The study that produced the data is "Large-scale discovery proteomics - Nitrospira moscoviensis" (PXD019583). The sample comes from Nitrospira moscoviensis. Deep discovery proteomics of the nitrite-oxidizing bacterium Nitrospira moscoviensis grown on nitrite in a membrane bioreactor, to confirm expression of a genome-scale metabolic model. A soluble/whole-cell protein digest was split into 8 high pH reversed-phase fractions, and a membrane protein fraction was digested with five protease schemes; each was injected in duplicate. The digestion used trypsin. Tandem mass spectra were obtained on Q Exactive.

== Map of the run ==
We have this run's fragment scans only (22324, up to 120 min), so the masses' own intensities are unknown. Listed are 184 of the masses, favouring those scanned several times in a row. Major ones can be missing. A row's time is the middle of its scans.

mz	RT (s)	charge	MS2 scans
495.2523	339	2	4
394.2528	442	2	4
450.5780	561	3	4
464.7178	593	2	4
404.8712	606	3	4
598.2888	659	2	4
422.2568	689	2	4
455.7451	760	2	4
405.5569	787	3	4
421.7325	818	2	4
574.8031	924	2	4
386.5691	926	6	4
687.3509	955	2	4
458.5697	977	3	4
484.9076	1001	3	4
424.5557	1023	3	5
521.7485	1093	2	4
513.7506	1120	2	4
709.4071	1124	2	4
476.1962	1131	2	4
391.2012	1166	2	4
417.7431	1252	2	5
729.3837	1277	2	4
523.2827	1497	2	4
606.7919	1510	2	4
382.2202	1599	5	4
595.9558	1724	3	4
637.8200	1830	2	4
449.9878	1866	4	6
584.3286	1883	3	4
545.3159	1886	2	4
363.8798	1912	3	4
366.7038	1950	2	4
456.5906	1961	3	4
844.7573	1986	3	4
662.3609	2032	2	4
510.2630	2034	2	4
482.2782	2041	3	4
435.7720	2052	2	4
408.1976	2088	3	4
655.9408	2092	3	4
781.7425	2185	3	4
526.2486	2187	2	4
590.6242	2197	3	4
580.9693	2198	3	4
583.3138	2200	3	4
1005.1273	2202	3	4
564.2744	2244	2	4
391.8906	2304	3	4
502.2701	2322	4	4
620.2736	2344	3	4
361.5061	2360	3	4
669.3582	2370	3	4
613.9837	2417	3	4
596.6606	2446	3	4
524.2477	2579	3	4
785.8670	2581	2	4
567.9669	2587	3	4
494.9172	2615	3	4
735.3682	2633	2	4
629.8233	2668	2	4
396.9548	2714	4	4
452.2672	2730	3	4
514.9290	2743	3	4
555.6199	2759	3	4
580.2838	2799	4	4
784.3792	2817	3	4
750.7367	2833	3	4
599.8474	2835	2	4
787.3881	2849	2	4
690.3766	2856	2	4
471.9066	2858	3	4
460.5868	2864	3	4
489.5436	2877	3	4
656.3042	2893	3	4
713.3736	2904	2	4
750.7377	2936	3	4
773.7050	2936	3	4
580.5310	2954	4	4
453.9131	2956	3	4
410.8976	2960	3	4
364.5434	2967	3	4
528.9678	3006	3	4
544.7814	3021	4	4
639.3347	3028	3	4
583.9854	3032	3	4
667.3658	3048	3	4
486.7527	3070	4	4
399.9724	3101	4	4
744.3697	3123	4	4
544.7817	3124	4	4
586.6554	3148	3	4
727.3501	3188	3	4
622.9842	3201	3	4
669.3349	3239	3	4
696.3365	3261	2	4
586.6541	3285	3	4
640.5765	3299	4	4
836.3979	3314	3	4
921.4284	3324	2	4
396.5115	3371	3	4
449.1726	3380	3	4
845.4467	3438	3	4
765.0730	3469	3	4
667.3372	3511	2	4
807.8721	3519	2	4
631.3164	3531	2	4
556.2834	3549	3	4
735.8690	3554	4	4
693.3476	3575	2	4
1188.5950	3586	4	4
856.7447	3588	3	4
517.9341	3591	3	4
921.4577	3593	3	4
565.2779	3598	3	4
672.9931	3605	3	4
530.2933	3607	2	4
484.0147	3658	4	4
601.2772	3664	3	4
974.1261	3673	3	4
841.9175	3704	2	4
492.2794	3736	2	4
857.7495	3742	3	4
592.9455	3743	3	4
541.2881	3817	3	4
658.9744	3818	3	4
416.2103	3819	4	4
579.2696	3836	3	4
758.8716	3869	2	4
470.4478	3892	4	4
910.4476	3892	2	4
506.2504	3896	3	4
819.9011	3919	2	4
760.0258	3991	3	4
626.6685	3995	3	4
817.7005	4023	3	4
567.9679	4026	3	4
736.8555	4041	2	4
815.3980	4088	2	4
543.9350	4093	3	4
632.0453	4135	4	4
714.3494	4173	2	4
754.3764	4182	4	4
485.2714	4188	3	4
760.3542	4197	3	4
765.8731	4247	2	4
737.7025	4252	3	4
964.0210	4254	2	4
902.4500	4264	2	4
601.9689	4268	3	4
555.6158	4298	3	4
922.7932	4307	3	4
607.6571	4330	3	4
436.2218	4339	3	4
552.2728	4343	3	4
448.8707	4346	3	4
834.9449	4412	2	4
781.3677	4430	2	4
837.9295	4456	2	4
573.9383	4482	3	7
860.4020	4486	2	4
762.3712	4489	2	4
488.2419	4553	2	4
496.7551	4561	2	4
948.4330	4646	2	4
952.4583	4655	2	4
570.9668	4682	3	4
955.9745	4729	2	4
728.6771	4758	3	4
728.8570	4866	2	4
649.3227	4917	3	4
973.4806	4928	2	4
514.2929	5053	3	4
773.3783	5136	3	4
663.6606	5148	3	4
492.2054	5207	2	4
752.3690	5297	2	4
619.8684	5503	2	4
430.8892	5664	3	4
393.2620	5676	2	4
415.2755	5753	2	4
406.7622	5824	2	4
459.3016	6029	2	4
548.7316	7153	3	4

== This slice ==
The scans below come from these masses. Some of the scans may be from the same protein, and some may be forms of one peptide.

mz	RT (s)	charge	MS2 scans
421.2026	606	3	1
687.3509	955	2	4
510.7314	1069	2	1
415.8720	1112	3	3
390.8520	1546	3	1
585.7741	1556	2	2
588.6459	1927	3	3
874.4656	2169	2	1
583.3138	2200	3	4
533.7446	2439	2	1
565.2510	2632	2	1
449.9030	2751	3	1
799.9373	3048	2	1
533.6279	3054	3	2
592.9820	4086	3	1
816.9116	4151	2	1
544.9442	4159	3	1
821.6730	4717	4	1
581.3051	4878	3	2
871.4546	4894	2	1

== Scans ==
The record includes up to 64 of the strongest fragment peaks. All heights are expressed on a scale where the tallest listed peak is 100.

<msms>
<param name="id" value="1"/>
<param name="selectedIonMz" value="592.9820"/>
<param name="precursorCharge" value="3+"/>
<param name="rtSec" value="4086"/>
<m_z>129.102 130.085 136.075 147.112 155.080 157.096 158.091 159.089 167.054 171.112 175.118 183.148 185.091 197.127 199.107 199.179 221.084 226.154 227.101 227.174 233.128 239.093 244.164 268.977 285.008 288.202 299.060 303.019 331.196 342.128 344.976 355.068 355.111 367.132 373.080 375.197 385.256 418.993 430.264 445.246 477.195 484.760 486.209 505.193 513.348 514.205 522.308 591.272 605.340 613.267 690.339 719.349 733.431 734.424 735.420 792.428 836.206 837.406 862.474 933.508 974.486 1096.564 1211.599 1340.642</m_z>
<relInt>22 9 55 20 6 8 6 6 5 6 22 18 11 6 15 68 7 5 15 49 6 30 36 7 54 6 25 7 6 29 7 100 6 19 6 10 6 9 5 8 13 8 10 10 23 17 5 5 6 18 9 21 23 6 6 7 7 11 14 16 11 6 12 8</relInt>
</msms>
Labelled peaks:
147.112  y1
513.348  y4
733.431  y6
862.474  y7
933.508  y8
1096.564  y9
1211.599  y10
1340.642  y11
719.349  y12^2+
227.174  b2
129.102  y1-18
130.085  y1-17
199.179  a2
342.128  internal-PED
505.193  internal-PEDY
136.075  Imm-Y
Top candidate: ILLPEDYAEGYPLRK
Confidence in the match: highly likely

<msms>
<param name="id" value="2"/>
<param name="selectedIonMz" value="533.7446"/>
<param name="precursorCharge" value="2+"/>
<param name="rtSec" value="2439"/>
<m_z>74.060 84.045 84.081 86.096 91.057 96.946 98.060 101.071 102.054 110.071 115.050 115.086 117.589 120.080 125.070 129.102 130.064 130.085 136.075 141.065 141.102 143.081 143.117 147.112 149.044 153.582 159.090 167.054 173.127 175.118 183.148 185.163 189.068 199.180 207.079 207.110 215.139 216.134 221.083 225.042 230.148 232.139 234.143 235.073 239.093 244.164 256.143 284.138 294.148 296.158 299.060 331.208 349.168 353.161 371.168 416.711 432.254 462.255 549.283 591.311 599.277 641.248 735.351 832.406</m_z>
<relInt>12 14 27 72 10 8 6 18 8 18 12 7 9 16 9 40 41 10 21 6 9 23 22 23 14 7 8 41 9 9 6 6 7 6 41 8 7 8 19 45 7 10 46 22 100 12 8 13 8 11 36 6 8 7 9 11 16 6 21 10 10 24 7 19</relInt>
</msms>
Labelled peaks:
147.112  y1
234.143  y2
349.168  y3
462.255  y4
549.283  y5
735.351  y6
832.406  y7
416.711  y7^2+
235.073  b2
129.102  y1-18
130.085  y1-17
216.134  y2-18
207.079  a2
353.161  internal-SPW-18
371.168  internal-SPW
599.277  internal-PWSLD
84.081  Imm-K-17
86.096  Imm-L/I
159.090  Imm-W
Top candidate: M(ox)SPWSLDSK
Confidence in the match: almost certain

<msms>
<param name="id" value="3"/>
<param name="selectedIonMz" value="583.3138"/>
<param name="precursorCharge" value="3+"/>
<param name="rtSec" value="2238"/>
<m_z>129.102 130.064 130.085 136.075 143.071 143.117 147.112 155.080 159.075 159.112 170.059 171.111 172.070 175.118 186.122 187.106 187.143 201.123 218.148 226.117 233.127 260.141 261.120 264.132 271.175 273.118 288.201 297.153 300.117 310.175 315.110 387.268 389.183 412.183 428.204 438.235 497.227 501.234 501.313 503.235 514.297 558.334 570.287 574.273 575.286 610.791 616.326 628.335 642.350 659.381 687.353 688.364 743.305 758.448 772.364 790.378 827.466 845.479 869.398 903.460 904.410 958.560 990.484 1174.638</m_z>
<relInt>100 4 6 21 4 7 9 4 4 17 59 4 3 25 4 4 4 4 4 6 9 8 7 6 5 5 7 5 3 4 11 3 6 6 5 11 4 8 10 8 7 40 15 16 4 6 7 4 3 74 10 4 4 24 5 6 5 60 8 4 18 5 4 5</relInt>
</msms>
Labelled peaks:
175.118  y1
288.201  y2
387.268  y3
501.313  y4
558.334  y5
659.381  y6
758.448  y7
845.479  y8
958.560  y9
1174.638  y11
260.141  b2
389.183  b3
790.378  b7
903.460  b8
990.484  b9
271.175  y2-17
642.350  y6-17
827.466  y8-18
772.364  b7-18
273.118  internal-TGN
Top candidate: MKEGKDTISVTGNVLR
Confidence in the match: almost certain

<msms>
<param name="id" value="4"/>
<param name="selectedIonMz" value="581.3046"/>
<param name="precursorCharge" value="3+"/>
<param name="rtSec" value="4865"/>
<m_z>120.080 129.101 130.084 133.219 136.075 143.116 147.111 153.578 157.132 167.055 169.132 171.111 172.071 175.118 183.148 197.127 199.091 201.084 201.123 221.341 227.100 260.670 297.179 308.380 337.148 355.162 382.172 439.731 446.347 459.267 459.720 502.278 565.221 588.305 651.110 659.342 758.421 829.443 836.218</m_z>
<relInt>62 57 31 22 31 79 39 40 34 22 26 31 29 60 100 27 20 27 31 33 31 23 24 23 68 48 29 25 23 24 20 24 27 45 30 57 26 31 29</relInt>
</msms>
Labelled peaks:
175.118  y1
459.267  y4
588.305  y5
659.342  y6
829.443  y8
171.111  b2
143.116  a2
Top candidate: GIVGQDLTEAVAEQVGR
Confidence in the match: highly likely

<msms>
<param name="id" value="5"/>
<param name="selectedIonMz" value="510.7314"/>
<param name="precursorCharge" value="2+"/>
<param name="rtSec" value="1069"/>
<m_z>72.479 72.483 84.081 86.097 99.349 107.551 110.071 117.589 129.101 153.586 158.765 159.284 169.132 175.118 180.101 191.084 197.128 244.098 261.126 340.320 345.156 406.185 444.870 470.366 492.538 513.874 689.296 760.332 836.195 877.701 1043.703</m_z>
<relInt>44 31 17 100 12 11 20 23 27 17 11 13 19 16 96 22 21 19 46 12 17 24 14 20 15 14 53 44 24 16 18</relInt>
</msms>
Labelled peaks:
175.118  y1
406.185  y3
689.296  y6
345.156  y6^2+
760.332  y7
261.126  b2
197.128  b2-64
86.097  Imm-L/I
Top candidate: IM(ox)APADAC(cam)R
Confidence in the match: almost certain

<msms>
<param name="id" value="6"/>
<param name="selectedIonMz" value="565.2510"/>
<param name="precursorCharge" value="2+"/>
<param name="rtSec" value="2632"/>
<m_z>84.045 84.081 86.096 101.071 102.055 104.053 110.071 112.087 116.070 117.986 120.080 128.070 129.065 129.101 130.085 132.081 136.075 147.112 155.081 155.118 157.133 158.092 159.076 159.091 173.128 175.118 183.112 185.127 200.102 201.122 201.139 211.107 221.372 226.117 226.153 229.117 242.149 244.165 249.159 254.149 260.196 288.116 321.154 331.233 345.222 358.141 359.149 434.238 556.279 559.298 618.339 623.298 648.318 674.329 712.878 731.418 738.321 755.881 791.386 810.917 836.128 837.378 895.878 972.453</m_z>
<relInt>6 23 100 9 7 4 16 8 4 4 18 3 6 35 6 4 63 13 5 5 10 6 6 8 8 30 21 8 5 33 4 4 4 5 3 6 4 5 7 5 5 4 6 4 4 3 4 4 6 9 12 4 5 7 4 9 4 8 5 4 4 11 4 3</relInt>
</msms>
Labelled peaks:
175.118  y1
345.222  y3
623.298  y5
738.321  y6
229.117  b2
158.092  y1-17
559.298  y5-64
674.329  y6-64
211.107  b2-18
102.055  a1
201.122  a2
84.045  Imm-E-18
86.096  Imm-L/I
104.053  Imm-M
112.087  Imm-R-17
136.075  Imm-Y
Top candidate: EVYDMM(ox)GIR
Confidence in the match: about even
Close rivals: EVYDM(ox)MGIR, about even
Same sequence; the site is what is uncertain.

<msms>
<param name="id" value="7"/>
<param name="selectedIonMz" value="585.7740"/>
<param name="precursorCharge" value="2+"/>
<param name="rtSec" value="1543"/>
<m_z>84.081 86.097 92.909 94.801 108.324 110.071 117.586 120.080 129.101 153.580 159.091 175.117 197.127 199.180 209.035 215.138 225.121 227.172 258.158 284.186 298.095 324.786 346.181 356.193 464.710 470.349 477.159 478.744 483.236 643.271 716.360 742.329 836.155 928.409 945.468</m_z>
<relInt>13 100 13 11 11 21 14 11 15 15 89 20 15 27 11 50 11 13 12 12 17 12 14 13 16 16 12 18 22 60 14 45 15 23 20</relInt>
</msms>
Labelled peaks:
175.117  y1
346.181  y3
483.236  y4
643.271  y5
742.329  y6
928.409  y7
464.710  y7^2+
225.121  b2-18
215.138  a2
298.095  internal-C(cam)H
86.097  Imm-L/I
110.071  Imm-H
159.091  Imm-W
Top candidate: ELWVC(cam)HGNR
Confidence in the match: almost certain

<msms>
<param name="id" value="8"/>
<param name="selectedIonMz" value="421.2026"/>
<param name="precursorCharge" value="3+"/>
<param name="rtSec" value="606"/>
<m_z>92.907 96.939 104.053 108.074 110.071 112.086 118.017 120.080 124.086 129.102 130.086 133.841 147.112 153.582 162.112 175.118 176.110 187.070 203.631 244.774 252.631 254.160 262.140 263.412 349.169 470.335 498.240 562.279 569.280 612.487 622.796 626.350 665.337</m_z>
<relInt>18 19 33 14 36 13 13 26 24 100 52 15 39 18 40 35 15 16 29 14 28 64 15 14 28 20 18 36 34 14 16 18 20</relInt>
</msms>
Labelled peaks:
147.112  y1
262.140  y2
349.169  y3
562.279  y5
254.160  b2
176.110  b3^2+
498.240  b4
569.280  b5
129.102  y1-18
130.086  y1-17
104.053  Imm-M
112.086  Imm-R-17
Top candidate: RPPM(ox)AMVNSDK
Confidence in the match: highly likely

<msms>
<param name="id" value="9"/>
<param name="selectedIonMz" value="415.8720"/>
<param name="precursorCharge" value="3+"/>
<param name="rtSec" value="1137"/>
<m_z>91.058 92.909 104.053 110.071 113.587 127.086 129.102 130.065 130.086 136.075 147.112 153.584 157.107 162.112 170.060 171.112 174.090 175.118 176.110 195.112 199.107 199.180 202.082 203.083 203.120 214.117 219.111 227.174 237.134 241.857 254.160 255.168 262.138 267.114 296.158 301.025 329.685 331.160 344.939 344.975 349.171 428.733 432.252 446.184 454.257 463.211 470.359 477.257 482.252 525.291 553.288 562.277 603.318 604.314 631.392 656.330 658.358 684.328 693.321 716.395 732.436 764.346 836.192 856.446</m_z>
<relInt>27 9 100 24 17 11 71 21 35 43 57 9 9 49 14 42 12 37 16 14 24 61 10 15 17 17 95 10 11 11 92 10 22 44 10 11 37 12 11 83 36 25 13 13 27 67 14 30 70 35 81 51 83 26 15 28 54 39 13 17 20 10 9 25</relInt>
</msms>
Compared with scan 8, this peptide measures about 15.99 Da lighter. Recurring here: scan 8's b2, b3^2+, y1, y2, y3 and y5. Moved by the same mass: that scan's b4 to 482.252, b5 to 553.288.
Labelled peaks:
147.112  y1
262.138  y2
349.171  y3
463.211  y4
562.277  y5
693.321  y6
254.160  b2
176.110  b3^2+
482.252  b4
553.288  b5
684.328  b6
129.102  y1-18
130.086  y1-17
331.160  y3-18
446.184  y4-17
237.134  b2-17
454.257  a4
525.291  a5
656.330  a6
104.053  Imm-M
Top candidate: RPPMAMVNSDK
Confidence in the match: almost certain

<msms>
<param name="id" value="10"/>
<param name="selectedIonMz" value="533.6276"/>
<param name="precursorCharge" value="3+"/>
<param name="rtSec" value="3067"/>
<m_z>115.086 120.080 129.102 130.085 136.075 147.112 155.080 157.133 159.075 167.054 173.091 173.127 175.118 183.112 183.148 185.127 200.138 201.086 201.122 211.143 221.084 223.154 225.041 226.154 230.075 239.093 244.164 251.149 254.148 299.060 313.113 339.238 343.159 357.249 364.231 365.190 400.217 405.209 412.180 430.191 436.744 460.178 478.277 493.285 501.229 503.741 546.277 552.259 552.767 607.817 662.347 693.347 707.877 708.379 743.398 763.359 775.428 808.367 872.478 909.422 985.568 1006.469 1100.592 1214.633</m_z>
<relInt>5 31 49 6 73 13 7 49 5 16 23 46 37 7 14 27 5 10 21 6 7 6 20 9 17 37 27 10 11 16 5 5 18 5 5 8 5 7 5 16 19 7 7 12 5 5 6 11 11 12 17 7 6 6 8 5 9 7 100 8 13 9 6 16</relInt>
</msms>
Labelled peaks:
175.118  y1
405.209  y3
662.347  y5
775.428  y6
872.478  y7
436.744  y7^2+
985.568  y8
493.285  y8^2+
1100.592  y9
1214.633  y10
607.817  y10^2+
707.877  y12^2+
743.398  y13^2+
185.127  b2
254.148  b3-18
157.133  a2
244.164  a3
339.238  internal-PIK
343.159  internal-IND
430.191  internal-SIND
708.379  y12^2+ 13C
Top candidate: IASINDLPIKETER
Confidence in the match: almost certain
Looks chimeric with: YGDSAPPTDFSFHR, 3+, precursor 532.91. Ions: y4 546.277, y5 693.347, y6 808.367, y7 909.422, y8 1006.469

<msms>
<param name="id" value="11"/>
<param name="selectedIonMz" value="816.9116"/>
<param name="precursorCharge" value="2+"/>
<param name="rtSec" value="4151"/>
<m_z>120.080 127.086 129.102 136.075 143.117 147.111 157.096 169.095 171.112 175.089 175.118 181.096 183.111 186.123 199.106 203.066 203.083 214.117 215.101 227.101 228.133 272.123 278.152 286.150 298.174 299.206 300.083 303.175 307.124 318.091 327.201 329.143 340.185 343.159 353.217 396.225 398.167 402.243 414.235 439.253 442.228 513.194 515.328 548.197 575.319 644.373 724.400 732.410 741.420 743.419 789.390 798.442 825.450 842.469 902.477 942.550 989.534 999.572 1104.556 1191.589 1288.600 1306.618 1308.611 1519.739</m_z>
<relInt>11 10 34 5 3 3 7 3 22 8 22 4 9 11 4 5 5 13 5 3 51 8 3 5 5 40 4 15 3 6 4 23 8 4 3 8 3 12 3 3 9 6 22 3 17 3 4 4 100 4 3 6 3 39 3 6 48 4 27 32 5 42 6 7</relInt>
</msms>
Labelled peaks:
175.118  y1
303.175  y2
402.243  y3
515.328  y4
644.373  y5
741.420  y6
842.469  y7
989.534  y8
1104.556  y9
1191.589  y10
1306.618  y11
1519.739  y14
171.112  b2
228.133  b3
327.201  b4
442.228  b5
286.150  y2-17
724.400  y6-17
825.450  y7-17
1288.600  y11-18
143.117  a2
299.206  a4
414.235  a5
129.102  internal-GV-28
157.096  internal-GV
181.096  internal-TP-18
199.106  internal-TP
203.066  internal-DS
214.117  internal-GGV
215.101  internal-VD
227.101  internal-PE
272.123  internal-GVD
300.083  internal-DSD-18
318.091  internal-DSD
329.143  internal-GGVD
340.185  internal-PEL
439.253  internal-PELV
120.080  Imm-F
Top candidate: IGGVDSDFTPELVQR
Confidence in the match: almost certain

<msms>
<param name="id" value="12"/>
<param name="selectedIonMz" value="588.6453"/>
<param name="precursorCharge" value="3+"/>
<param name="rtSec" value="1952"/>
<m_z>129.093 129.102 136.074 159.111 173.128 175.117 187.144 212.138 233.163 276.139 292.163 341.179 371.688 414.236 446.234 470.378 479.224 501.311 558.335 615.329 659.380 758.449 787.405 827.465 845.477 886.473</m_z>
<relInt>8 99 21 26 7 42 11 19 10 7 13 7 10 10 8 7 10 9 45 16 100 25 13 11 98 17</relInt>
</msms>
Against scan 3, the neutral mass is about 15.99 Da heavier. Recurring here: that scan's y1, y4, y5, y6, y7 and y8. Shifted by that mass: that scan's b2 to 276.139.
Labelled peaks:
175.117  y1
501.311  y4
558.335  y5
659.380  y6
758.449  y7
845.477  y8
276.139  b2
827.465  y8-18
414.236  y8-18^2+
212.138  b2-64
341.179  b3-64
Top candidate: M(ox)KEGKDTISVTGNVLR
Confidence in the match: highly likely

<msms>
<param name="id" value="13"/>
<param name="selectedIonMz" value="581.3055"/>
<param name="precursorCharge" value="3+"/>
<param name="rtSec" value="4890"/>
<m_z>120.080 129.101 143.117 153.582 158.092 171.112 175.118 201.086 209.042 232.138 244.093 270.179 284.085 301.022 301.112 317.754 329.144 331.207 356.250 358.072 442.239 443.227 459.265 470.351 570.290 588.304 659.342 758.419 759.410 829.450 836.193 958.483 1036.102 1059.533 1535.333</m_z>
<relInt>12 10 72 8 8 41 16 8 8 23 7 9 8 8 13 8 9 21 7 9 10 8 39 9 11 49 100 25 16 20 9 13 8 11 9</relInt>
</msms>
The same precursor as scan 4 and at about the same time. Shared peaks include scan 4's b2, y1, y4, y5, y6 and y8.
Labelled peaks:
175.118  y1
232.138  y2
331.207  y3
459.265  y4
588.304  y5
659.342  y6
758.419  y7
829.450  y8
958.483  y9
1059.533  y10
171.112  b2
270.179  b3
570.290  b6
158.092  y1-17
442.239  y4-17
143.117  a2
201.086  internal-EA
244.093  internal-QD
301.112  internal-GQD
329.144  internal-AEQ
Top candidate: GIVGQDLTEAVAEQVGR
Confidence in the match: almost certain

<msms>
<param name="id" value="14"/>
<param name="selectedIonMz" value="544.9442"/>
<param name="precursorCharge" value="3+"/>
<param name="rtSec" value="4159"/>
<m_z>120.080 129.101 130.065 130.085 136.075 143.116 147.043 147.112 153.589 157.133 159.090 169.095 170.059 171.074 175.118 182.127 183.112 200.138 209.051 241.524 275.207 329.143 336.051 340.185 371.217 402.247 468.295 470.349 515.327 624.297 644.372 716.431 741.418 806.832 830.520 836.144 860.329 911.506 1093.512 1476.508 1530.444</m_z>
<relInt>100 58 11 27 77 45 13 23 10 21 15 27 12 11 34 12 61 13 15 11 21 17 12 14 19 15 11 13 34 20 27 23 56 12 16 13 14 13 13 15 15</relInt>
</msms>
The same neutral mass as scan 11, at another charge and at about the same time. Recurring here: that scan's y1, y3, y4, y5 and y6.
Labelled peaks:
175.118  y1
402.247  y3
515.327  y4
644.372  y5
741.418  y6
371.217  y6^2+
143.116  a2
200.138  a3
329.143  internal-GGVD
340.185  internal-PEL
120.080  Imm-F
Top candidate: IGGVDSDFTPELVQR
Confidence in the match: highly likely

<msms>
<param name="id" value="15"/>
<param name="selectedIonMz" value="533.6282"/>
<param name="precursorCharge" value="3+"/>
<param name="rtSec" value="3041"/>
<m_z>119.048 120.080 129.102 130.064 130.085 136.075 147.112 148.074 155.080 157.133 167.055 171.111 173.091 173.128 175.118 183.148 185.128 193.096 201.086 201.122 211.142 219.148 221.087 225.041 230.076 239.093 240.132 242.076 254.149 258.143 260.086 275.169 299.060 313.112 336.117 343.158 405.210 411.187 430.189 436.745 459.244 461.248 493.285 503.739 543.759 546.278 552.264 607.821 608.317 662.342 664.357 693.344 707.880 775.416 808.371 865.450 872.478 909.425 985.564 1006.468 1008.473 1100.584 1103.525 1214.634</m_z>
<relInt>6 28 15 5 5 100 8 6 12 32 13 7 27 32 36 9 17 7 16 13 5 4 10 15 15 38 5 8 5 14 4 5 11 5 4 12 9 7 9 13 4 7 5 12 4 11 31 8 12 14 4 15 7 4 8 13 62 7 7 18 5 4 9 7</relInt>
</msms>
The same precursor as scan 10 and at about the same time. The peaks in common include that scan's y7, y7^2+, y8, y8^2+, y9, y10, y10^2+ and y12^2+.
Labelled peaks:
175.118  y1
405.210  y3
662.342  y5
775.416  y6
872.478  y7
436.745  y7^2+
985.564  y8
493.285  y8^2+
1100.584  y9
1214.634  y10
607.821  y10^2+
664.357  y11^2+
707.880  y12^2+
185.128  b2
254.149  b3-18
157.133  a2
343.158  internal-IND
430.189  internal-SIND
Top candidate: IASINDLPIKETER
Confidence in the match: almost certain
Looks chimeric with: YGDSAPPTDFSFHR, 3+, precursor 532.90. Ions: b3 336.117, y3 459.244, y4 546.278, y5 693.344, y6 808.371, y8 1006.468, y9 1103.525

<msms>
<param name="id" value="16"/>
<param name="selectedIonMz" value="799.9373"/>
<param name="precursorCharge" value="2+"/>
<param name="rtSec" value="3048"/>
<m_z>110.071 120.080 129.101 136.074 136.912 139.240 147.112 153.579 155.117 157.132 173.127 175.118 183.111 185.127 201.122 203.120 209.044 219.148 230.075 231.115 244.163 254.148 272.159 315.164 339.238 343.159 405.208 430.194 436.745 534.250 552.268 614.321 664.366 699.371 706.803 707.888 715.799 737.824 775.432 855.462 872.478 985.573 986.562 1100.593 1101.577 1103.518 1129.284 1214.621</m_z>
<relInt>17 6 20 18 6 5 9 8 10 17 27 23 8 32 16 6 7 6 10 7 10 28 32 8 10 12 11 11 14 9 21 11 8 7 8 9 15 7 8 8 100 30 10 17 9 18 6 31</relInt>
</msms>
The same neutral mass as scan 10, at another charge and at about the same time. Shared peaks include scan 10's y3, y6, y7, y7^2+, y8, y9, y10 and y12^2+.
Labelled peaks:
175.118  y1
405.208  y3
534.250  y4
775.432  y6
872.478  y7
436.745  y7^2+
985.573  y8
1100.593  y9
1214.621  y10
664.366  y11^2+
707.888  y12^2+
185.127  b2
272.159  b3
614.321  b6
855.462  y7-17
699.371  y12-17^2+
254.148  b3-18
157.132  a2
244.163  a3
173.127  internal-SI-28
183.111  internal-SI-18
201.122  internal-SI
230.075  internal-ND
315.164  internal-SIN
339.238  internal-PIK
343.159  internal-IND
430.194  internal-SIND
Top candidate: IASINDLPIKETER
Confidence in the match: almost certain

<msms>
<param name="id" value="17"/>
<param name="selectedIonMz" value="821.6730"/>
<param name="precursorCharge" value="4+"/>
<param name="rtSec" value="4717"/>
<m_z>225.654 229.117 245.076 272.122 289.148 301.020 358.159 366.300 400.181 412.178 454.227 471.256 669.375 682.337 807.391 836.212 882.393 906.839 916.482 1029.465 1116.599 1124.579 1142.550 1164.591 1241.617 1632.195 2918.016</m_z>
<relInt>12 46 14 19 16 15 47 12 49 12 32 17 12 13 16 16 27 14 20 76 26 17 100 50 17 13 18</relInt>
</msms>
Labelled peaks:
807.391  y9
1164.591  y12
916.482  y18^2+
229.117  b2
358.159  b3
412.178  internal-PDAQ
454.227  internal-PVEQ
682.337  internal-PVEQID
Top candidate: LDELPVEQIDGEIPDAQKKPFLAGTGTSGTR with an M+1 precursor
Confidence in the match: about even

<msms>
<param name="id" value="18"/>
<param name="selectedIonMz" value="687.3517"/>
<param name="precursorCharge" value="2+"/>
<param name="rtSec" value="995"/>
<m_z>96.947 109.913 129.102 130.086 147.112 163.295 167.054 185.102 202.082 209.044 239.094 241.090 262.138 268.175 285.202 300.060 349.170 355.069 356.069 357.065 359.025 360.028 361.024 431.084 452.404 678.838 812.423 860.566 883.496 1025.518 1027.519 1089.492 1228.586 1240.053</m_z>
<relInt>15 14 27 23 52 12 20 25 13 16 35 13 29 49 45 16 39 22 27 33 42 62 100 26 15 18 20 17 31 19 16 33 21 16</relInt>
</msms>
Relative to scan 9, the neutral mass is about 128.09 Da heavier. Shared peaks include that scan's y1, y2 and y3. Shifted by that mass: scan 9's b6 to 812.423 (b7 here).
Labelled peaks:
147.112  y1
262.138  y2
349.170  y3
1089.492  y10
285.202  b2
812.423  b7
129.102  y1-18
130.086  y1-17
1228.586  y11-17
268.175  b2-17
678.838  parent-17^2+
Top candidate: KRPPMAMVNSDK
Confidence in the match: highly likely

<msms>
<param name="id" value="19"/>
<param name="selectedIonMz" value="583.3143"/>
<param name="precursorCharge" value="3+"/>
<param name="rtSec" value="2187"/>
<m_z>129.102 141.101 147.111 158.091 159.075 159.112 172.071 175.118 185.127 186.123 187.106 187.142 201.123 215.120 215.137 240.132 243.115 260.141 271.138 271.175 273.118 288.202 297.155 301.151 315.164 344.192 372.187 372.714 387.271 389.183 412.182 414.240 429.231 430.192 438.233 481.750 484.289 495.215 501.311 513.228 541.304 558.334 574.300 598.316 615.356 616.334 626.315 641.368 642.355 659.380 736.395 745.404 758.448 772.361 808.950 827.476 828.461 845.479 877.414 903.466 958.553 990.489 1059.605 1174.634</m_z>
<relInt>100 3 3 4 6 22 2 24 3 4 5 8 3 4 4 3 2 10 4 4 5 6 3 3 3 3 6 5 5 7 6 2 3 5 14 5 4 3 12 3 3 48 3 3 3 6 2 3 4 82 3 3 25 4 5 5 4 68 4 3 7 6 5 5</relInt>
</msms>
The same precursor as scan 3. Recurring here: that scan's y3, y4, y5, y6, y7, y8, y9 and y11.
Labelled peaks:
175.118  y1
288.202  y2
387.271  y3
501.311  y4
558.334  y5
659.380  y6
758.448  y7
845.479  y8
958.553  y9
1059.605  y10
1174.634  y11
808.950  y15^2+
260.141  b2
389.183  b3
574.300  b5
903.466  b8
990.489  b9
158.091  y1-17
271.175  y2-17
484.289  y4-17
541.304  y5-17
641.368  y6-18
642.355  y6-17
827.476  y8-18
828.461  y8-17
414.240  y8-18^2+
736.395  y14-17^2+
243.115  b2-17
772.361  b7-18
159.075  internal-TG
159.112  internal-SV-28
172.071  internal-GN
186.123  internal-GK
187.106  internal-SV
187.142  internal-TI-28
201.123  internal-IS
215.137  internal-TI
271.138  internal-GNV
273.118  internal-TGN
297.155  internal-KEG-18
301.151  internal-GKD
315.164  internal-KEG
372.187  internal-VTGN
430.192  internal-EGKD
Top candidate: MKEGKDTISVTGNVLR
Confidence in the match: almost certain

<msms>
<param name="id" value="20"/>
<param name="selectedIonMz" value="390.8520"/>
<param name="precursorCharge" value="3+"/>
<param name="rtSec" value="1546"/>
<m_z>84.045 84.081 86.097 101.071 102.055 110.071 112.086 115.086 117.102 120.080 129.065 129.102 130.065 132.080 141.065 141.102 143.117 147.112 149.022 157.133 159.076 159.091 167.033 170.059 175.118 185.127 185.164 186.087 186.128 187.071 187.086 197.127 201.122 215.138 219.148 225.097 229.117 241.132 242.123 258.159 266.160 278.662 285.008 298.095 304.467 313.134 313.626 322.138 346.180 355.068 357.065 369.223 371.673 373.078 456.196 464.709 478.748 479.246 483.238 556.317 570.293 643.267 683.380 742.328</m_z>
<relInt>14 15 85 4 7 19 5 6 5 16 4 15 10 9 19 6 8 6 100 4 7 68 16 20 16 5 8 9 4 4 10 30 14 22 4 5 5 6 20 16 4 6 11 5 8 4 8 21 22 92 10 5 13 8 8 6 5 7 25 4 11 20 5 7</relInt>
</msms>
Same neutral mass as scan 7, at another charge and at about the same time. Recurring here: that scan's y1, y3, y4, y5, y6 and y7^2+.
Labelled peaks:
175.118  y1
346.180  y3
483.238  y4
242.123  y4^2+
643.267  y5
322.138  y5^2+
742.328  y6
371.673  y6^2+
464.709  y7^2+
313.626  y5-17^2+
456.196  y7-17^2+
102.055  a1
215.138  a2
84.045  Imm-E-18
86.097  Imm-L/I
110.071  Imm-H
112.086  Imm-R-17
159.091  Imm-W
Top candidate: ELWVC(cam)HGNR
Confidence in the match: almost certain

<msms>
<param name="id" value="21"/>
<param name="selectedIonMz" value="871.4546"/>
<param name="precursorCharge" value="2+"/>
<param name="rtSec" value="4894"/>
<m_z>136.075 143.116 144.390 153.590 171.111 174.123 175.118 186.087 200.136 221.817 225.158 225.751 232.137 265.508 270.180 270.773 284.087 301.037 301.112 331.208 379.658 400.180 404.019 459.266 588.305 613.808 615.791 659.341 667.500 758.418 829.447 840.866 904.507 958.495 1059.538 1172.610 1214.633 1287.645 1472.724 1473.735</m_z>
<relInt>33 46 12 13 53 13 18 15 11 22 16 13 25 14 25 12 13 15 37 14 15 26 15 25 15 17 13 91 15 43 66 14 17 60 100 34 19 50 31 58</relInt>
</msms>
Same neutral mass as scan 13, at another charge and at about the same time. Recurring here: that scan's y3, y4, y5, y6, y7, y8, y9 and y10.
Labelled peaks:
175.118  y1
232.137  y2
331.208  y3
459.266  y4
588.305  y5
659.341  y6
758.418  y7
829.447  y8
958.495  y9
1059.538  y10
1172.610  y11
1287.645  y12
1472.724  y14
171.111  b2
270.180  b3
143.116  a2
186.087  internal-GQ
301.112  internal-GQD
400.180  internal-VGQD
Top candidate: GIVGQDLTEAVAEQVGR
Confidence in the match: almost certain

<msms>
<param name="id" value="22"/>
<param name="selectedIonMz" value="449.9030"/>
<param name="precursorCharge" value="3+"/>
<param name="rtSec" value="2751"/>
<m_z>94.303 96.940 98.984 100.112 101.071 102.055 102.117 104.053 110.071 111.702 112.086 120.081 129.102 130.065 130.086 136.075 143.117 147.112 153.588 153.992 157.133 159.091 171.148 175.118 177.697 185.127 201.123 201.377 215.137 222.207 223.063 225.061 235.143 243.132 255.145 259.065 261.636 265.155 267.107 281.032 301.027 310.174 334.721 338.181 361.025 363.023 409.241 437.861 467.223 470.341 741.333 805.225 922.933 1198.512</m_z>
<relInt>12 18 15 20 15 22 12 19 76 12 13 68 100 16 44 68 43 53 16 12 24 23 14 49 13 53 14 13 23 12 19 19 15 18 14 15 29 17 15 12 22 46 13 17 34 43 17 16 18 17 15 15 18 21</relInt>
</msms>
Labelled peaks:
147.112  y1
310.174  y2
409.241  y3
201.123  b2
338.181  b3
467.223  b4
129.102  y1-18
130.086  y1-17
102.055  Imm-E
104.053  Imm-M
110.071  Imm-H
136.075  Imm-Y
Top candidate: LSHEMVLEVYK
Confidence in the match: almost certain

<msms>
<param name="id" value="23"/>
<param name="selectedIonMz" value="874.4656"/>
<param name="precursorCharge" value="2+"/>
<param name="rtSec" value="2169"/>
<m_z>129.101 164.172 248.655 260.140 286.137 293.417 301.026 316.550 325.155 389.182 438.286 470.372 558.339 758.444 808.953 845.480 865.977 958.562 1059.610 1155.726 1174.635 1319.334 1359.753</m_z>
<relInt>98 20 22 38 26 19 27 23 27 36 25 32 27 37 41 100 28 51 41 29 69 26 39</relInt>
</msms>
Same neutral mass as scan 3, at another charge. Recurring here: that scan's b2, b3, y5, y7, y8, y9 and y11.
Labelled peaks:
558.339  y5
758.444  y7
845.480  y8
958.562  y9
1059.610  y10
1174.635  y11
1359.753  y13
808.953  y15^2+
260.140  b2
389.182  b3
Top candidate: MKEGKDTISVTGNVLR
Confidence in the match: almost certain

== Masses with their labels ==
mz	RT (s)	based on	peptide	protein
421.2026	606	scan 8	RPPM(ox)AMVNSDK	idh
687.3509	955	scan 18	KRPPMAMVNSDK	idh
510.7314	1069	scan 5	IM(ox)APADAC(cam)R	idh
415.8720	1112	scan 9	RPPMAMVNSDK	idh
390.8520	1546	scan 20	ELWVC(cam)HGNR	50S ribosomal protein L21 (A0A0K2G9U1)
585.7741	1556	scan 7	ELWVC(cam)HGNR	50S ribosomal protein L21 (A0A0K2G9U1)
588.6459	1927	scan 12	M(ox)KEGKDTISVTGNVLR	idh
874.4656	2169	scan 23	MKEGKDTISVTGNVLR	idh
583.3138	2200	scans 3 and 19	MKEGKDTISVTGNVLR	idh
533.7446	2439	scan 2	M(ox)SPWSLDSK	idh
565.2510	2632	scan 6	EVYDMM(ox)GIR (site uncertain)	nuoCD
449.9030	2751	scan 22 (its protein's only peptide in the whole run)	LSHEMVLEVYK	Ribosomal protein S23 (A0A0K2GFZ1) (rests on one peptide)
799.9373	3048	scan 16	IASINDLPIKETER	50S ribosomal protein L21 (A0A0K2G9U1)
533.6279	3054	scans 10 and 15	IASINDLPIKETER	50S ribosomal protein L21 (A0A0K2G9U1)
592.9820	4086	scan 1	ILLPEDYAEGYPLRK	nuoCD
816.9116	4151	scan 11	IGGVDSDFTPELVQR	nuoCD
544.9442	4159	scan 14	IGGVDSDFTPELVQR	nuoCD
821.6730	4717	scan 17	LDELPVEQIDGEIPDAQKKPFLAGTGTSGTR with an M+1 precursor (uncertain)	nuoCD, if the peptide is right
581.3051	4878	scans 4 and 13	GIVGQDLTEAVAEQVGR	manB
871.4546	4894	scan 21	GIVGQDLTEAVAEQVGR	manB

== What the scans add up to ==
- Scans 1, 6, 11 and 14: 3 peptides of NADH-quinone oxidoreductase, subunits C and D (nuoCD, A0A0K2G8R0). These scans cover residues 114-122, 132-146 and 349-363 of its 583 residues. Scan 17 may belong here too.
- Scans 2, 3, 5, 8, 9, 12, 18, 19 and 23: 5 peptides of Isocitrate dehydrogenase [NADP] (idh, A0A0K2G8E9). These scans cover residues 163-171, 326-337, 519-527 and 533-548 of its 743 residues.
- Scans 7, 10, 15, 16 and 20: 2 peptides of 50S ribosomal protein L21 (NITMOv2_1282, A0A0K2G9U1). These scans cover residues 97-105 and 142-155 of its 176 residues.